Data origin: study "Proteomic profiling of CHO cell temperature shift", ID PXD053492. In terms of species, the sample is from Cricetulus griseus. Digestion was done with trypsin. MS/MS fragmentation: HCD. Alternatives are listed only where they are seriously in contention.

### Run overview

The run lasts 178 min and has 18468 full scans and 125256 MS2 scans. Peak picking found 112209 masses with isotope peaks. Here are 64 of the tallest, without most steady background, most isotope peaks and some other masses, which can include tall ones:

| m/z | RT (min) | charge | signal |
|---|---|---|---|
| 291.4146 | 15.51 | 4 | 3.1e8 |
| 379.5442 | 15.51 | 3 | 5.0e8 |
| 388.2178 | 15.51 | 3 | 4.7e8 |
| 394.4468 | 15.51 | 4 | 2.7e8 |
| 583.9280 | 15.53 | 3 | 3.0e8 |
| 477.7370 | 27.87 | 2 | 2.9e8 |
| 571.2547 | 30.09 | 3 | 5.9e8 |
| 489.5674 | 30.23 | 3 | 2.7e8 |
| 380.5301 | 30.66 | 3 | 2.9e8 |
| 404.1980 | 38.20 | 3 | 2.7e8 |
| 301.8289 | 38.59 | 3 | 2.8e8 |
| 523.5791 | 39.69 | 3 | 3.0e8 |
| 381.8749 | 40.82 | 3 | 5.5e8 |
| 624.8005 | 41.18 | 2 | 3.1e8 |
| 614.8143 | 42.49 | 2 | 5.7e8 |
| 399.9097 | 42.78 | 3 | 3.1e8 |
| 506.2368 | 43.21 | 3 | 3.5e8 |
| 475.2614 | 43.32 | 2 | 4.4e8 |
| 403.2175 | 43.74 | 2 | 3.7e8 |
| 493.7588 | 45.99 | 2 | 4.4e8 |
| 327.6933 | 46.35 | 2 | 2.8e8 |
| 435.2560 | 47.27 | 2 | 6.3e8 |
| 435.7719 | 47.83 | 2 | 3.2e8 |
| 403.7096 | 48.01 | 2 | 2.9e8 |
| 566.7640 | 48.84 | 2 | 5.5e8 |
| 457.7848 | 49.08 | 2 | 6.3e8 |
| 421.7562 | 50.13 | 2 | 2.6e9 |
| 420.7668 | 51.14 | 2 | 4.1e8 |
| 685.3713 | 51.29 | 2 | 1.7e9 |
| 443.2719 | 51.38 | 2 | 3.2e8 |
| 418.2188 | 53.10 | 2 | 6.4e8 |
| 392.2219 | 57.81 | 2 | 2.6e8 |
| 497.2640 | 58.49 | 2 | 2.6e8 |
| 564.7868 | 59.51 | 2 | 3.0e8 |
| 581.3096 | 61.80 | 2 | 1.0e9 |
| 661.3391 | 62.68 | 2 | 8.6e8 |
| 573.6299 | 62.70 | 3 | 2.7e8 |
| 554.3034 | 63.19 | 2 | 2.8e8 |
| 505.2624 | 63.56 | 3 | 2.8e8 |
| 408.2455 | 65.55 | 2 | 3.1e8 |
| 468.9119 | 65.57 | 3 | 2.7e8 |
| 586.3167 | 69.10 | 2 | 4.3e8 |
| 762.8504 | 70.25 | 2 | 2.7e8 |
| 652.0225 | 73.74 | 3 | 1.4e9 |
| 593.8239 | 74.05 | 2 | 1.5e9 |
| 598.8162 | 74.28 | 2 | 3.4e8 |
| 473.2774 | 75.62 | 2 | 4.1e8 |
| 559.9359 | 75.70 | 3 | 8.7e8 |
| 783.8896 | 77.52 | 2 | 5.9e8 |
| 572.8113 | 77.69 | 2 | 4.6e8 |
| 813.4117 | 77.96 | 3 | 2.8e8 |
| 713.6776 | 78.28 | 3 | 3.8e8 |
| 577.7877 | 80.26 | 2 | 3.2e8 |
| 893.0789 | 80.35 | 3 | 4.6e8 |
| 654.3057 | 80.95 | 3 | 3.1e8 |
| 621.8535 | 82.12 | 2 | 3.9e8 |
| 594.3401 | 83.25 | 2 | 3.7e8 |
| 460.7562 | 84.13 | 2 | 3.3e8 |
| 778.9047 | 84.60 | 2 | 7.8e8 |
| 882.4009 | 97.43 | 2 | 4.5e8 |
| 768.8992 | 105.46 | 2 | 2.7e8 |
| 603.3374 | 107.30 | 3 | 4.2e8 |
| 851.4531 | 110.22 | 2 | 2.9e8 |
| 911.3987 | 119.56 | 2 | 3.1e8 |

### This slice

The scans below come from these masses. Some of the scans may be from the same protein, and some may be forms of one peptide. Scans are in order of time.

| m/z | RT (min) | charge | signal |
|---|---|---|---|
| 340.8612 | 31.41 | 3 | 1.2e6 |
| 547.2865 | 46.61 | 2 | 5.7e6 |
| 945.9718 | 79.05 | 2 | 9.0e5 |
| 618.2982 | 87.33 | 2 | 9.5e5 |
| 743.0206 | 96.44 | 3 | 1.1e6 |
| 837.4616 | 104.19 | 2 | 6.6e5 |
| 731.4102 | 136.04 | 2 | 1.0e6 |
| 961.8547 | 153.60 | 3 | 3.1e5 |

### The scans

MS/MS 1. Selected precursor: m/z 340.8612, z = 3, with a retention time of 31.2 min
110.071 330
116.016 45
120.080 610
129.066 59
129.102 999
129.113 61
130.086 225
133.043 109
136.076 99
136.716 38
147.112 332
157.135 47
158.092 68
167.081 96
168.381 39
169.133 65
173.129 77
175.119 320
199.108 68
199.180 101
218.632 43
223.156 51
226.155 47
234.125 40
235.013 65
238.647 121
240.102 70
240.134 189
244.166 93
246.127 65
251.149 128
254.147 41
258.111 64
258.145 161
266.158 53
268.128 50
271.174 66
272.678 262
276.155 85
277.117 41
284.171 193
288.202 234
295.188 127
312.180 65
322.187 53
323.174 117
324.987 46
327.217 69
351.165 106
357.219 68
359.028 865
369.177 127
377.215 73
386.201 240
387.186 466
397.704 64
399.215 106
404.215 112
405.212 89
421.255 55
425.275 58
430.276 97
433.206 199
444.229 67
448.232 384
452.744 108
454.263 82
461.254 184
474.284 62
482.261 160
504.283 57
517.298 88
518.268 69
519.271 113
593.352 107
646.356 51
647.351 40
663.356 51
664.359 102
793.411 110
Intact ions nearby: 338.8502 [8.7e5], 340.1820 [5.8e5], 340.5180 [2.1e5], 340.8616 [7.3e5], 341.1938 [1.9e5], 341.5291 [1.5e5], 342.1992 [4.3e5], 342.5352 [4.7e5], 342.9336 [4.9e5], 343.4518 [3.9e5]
Proposed peptide: VKEFLQEK
Match confidence: secure
Lower-ranked matches: nothing close
From: Arf-GAP domain and FG repeat-containing protein 1 (Agfg1, A0A8C2MY95)
Fragment matches: 120.080 -> imm. F, 129.102 -> y1-H2O, 130.086 -> y1-NH3, 147.112 -> y1, 258.145 -> y2-H2O, 276.155 -> y2, 357.219 -> b3, 386.201 -> y3-H2O, 387.186 -> y3-NH3, 404.215 -> y3, 405.212 -> internal KEF, 452.744 -> y7-NH3++, 461.254 -> y7++, 504.283 -> b4, 517.298 -> y4, 646.356 -> y5-H2O, 647.351 -> y5-NH3, 664.359 -> y5, 793.411 -> y6

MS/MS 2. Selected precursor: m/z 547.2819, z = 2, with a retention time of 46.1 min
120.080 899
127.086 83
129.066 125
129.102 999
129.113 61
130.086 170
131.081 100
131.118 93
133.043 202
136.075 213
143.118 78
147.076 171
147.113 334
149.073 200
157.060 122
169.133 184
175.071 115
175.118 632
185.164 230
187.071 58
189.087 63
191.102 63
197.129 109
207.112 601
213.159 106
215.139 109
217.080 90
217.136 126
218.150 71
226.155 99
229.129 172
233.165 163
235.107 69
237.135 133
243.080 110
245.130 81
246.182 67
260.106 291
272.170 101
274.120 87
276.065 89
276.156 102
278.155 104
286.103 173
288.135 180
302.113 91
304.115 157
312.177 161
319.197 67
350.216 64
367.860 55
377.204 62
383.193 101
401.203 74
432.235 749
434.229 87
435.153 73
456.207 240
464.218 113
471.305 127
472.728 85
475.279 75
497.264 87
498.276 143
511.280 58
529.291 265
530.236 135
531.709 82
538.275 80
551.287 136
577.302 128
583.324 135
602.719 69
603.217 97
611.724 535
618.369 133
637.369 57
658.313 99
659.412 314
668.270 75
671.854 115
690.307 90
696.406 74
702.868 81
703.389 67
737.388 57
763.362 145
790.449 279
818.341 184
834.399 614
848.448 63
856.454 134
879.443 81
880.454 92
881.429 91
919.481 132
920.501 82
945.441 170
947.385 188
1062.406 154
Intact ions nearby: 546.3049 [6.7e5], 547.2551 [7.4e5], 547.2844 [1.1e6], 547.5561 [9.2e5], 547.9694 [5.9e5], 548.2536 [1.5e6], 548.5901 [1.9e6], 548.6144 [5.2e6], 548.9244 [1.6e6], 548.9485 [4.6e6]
Proposed peptide: SSEMIINTAK
Match confidence: secure
Lower-ranked matches: nothing close
From: tRNA (guanine(27)-N(2))-dimethyltransferase (Trmt1l, A0A9J7G2V4)
Fragment matches: 129.102 -> y1-H2O, 130.086 -> y1-NH3, 147.076 -> a2, 147.113 -> y1, 157.060 -> b2-H2O, 175.071 -> b2, 218.150 -> y2, 286.103 -> b3-H2O, 304.115 -> b3, 319.197 -> y3, 435.153 -> b4, 529.291 -> y5-NH3, 538.275 -> p-H2O++, 659.412 -> y6, 790.449 -> y7, 919.481 -> y8
Likely interfering peptide: GTFIC[Carbamidomethyl]DEC[Carbamidomethyl]C[Carbamidomethyl]SVHR (3+, m/z 547.56): 175.118 -> y1, 312.177 -> y2, 498.276 -> y4, 658.313 -> y5, 818.341 -> y6, 947.385 -> y7, 1062.406 -> y8

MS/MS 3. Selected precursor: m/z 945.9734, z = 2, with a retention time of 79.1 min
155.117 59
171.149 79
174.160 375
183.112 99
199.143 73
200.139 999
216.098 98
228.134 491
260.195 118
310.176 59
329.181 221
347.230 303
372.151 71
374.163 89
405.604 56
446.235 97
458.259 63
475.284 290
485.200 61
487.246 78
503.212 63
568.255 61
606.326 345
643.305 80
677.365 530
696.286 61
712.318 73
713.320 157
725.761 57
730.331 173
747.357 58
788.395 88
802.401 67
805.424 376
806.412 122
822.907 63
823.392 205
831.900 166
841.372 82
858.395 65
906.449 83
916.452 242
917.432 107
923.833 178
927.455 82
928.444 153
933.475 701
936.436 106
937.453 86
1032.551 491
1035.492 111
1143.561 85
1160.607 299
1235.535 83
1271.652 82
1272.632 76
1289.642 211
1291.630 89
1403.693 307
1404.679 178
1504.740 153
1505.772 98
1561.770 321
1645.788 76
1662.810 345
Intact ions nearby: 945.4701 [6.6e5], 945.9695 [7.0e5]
Proposed peptide: NITGTNEQVQQAMQSLK as its M+1 isotope
Match confidence: secure
Lower-ranked matches: nothing close
From: Pseudouridylate synthase 7 homolog (H671_1g3069, A0A061IP45)
Fragment matches: 200.139 -> a2, 216.098 -> internal TN, 228.134 -> b2, 260.195 -> y2, 329.181 -> b3, 347.230 -> y3, 372.151 -> internal NEQ, 458.259 -> y4-NH3, 475.284 -> y4, 487.246 -> b5, 606.326 -> y5, 677.365 -> y6, 712.318 -> b7-H2O, 713.320 -> b7-NH3, 730.331 -> b7, 788.395 -> y7-NH3, 805.424 -> y7, 822.907 -> y15-H2O++, 823.392 -> y15-NH3++, 831.900 -> y15++, 841.372 -> b8-NH3, 858.395 -> b8, 916.452 -> y8-NH3, 933.475 -> y8, 1032.551 -> y9, 1160.607 -> y10, 1271.652 -> y11-H2O, 1272.632 -> y11-NH3, 1289.642 -> y11, 1403.693 -> y12, 1504.740 -> y13, 1561.770 -> y14, 1645.788 -> y15-NH3, 1662.810 -> y15

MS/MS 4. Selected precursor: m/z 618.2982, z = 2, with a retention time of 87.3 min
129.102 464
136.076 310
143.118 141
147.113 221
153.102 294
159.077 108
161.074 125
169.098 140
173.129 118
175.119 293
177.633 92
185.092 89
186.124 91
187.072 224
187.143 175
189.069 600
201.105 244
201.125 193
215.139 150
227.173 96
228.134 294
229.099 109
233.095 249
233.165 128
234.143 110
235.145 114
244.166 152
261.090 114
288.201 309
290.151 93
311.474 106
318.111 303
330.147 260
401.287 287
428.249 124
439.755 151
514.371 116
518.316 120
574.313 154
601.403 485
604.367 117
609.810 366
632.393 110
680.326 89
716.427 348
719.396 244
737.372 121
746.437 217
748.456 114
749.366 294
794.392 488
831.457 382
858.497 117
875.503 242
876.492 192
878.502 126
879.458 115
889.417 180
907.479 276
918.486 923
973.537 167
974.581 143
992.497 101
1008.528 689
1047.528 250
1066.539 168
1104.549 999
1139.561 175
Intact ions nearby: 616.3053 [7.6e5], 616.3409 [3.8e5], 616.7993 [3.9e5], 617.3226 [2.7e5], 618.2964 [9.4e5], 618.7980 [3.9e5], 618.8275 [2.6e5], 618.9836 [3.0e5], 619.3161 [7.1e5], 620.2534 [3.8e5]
Proposed peptide: MGESDDSILRL
Match confidence: secure
Lower-ranked matches: nothing close
From: 40S ribosomal protein S21 (Rps21, G3HGW7)
Fragment matches: 161.074 -> a2, 189.069 -> b2, 288.201 -> y2, 318.111 -> b3, 401.287 -> y3, 514.371 -> y4, 601.403 -> y5, 716.427 -> y6, 831.457 -> y7, 918.486 -> y8, 1047.528 -> y9, 1104.549 -> y10

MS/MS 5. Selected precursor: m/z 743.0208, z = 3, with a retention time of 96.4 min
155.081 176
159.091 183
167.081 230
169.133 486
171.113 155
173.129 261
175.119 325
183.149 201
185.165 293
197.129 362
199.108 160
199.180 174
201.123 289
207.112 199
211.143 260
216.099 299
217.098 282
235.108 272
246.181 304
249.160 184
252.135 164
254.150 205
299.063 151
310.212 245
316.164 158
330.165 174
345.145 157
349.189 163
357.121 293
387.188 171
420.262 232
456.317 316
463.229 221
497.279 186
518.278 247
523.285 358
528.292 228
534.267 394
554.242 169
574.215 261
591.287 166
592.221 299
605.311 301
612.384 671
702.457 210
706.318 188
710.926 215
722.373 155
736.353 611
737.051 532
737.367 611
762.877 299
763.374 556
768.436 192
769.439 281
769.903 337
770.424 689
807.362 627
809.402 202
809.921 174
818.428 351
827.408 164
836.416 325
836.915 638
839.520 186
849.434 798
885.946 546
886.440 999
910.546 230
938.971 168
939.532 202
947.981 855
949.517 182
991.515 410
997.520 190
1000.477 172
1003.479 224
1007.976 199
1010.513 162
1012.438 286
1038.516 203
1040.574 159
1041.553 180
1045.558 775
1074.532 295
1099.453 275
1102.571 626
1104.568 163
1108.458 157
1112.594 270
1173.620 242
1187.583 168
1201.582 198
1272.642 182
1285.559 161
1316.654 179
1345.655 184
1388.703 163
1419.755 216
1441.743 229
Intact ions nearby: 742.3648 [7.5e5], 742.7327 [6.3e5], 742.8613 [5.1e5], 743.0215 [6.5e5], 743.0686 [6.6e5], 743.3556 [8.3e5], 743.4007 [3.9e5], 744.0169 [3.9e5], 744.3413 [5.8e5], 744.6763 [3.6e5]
Proposed peptide: QMNMSPPPGNAGPVIMSLEEK
Match confidence: secure
Lower-ranked matches: nothing close
From: Polyadenylate-binding protein 2 (Pabpn1, A0A8C2MNX0)
Fragment matches: 252.135 -> internal PPG, 254.150 -> internal GPV, 310.212 -> internal PVI, 330.165 -> internal SLE, 349.189 -> internal PPPG, 357.121 -> b3-NH3, 387.188 -> y3-H2O, 463.229 -> internal PPPGN, 518.278 -> y4, 523.285 -> y9++, 534.267 -> internal PPPGNA, 574.215 -> b5-H2O, 592.221 -> b5, 605.311 -> y5, 736.353 -> y6, 769.903 -> y15++, 809.921 -> y16-NH3++, 818.428 -> y16++, 849.434 -> y7, 1045.558 -> y9, 1102.571 -> y10, 1108.458 -> b11-NH3, 1173.620 -> y11, 1441.743 -> y14

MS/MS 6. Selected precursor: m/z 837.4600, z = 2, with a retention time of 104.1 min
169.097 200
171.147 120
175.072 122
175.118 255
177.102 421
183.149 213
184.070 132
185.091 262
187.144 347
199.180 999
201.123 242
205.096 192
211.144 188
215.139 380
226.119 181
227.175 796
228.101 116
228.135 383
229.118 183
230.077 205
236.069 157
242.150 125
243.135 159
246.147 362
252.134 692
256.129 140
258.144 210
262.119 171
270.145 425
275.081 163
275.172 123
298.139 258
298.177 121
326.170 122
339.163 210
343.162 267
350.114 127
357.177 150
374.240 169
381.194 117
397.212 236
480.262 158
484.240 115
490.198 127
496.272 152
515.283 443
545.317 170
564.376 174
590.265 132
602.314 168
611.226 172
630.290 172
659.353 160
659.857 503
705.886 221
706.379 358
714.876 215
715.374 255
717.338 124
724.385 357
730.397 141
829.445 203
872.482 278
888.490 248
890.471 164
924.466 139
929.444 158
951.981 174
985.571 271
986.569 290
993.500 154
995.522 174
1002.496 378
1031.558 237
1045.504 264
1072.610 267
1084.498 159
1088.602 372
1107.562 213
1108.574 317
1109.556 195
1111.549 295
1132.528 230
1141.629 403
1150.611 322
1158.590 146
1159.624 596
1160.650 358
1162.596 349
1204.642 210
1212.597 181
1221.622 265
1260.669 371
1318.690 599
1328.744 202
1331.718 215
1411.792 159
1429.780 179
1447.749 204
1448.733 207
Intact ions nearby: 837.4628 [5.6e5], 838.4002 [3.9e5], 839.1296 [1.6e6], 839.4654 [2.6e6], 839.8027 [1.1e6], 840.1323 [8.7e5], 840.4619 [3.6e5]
Proposed peptide: no reliable match

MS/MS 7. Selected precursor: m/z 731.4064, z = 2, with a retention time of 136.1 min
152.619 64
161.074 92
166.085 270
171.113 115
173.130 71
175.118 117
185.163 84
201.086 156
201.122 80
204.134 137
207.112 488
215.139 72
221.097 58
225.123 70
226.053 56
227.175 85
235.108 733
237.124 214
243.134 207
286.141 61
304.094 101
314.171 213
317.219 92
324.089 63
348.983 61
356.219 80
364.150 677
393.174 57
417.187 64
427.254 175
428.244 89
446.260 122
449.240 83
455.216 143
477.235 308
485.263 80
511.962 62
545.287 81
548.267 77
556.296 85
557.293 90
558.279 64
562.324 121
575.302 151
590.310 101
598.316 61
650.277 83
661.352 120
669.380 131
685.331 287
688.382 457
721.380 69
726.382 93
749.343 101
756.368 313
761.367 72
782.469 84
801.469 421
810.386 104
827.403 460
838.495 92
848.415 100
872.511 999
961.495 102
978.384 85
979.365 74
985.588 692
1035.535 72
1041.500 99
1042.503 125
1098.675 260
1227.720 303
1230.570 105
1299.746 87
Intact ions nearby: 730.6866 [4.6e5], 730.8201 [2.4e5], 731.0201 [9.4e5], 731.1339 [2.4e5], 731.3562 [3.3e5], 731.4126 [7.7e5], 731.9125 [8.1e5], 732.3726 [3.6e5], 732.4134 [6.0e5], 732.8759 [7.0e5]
Proposed peptide: YAELLAIIEELGK
Match confidence: probable
Lower-ranked matches: nothing close
From: Cyclin-dependent kinase 2-associated protein 1 isoform X2 (Cdk2ap1, A0A9J7FWD0)
Fragment matches: 171.113 -> internal LG, 201.086 -> internal AE, 204.134 -> y2, 207.112 -> a2, 215.139 -> internal EL-CO, 225.123 -> internal EL-H2O, 227.175 -> internal LL, 235.108 -> b2, 243.134 -> internal EL, 314.171 -> internal AEL, 317.219 -> y3, 356.219 -> internal ELL, 364.150 -> b3, 427.254 -> internal AELL, 428.244 -> y4-H2O, 446.260 -> y4, 449.240 -> a4, 477.235 -> b4, 485.263 -> internal IIEE, 557.293 -> y5-H2O, 558.279 -> y5-NH3, 562.324 -> a5, 575.302 -> y5, 590.310 -> b5, 661.352 -> b6, 688.382 -> y6, 801.469 -> y7, 872.511 -> y8, 985.588 -> y9, 1098.675 -> y10, 1227.720 -> y11
Likely interfering peptide: AGYTEQVVIGMDVAASEFFR (3+, m/z 730.68): 175.118 -> y1, 393.174 -> b4, 650.277 -> b6, 685.331 -> y5, 749.343 -> b7, 756.368 -> y6, 827.403 -> y7, 848.415 -> b8, 961.495 -> b9, 1041.500 -> y9

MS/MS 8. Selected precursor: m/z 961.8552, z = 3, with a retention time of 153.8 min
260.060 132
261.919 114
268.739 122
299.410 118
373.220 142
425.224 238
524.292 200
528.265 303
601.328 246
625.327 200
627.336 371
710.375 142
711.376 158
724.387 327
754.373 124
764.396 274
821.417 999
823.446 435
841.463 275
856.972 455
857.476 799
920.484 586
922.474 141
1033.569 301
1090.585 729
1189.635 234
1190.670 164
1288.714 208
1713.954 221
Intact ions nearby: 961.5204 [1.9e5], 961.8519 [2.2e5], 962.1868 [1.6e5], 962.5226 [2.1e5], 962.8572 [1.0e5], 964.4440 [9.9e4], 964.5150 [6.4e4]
Proposed peptide: unknown
Several fragments fit a peptide of similar m/z: EVVEAVTIVETPPMVVVGIVGYVETPR (3+, m/z 961.52): 373.220 -> y3, 528.265 -> b5, 601.328 -> y5, 627.336 -> b6, 764.396 -> y6, 821.417 -> y7, 841.463 -> b8, 920.484 -> y8, 1033.569 -> y9, 1090.585 -> y10

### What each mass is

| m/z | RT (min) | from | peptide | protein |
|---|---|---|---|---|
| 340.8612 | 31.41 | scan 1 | VKEFLQEK | Agfg1 |
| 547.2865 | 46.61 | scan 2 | SSEMIINTAK | Trmt1l |
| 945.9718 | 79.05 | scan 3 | NITGTNEQVQQAMQSLK as its M+1 isotope | Pseudouridylate synthase 7 homolog (A0A061IP45) |
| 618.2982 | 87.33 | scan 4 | MGESDDSILRL | Rps21 |
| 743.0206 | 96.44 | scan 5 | QMNMSPPPGNAGPVIMSLEEK | Pabpn1 |
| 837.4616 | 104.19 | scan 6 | unknown | - |
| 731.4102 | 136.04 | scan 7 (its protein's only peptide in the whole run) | YAELLAIIEELGK | Cdk2ap1 (rests on one peptide) |
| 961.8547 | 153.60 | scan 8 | unknown | - |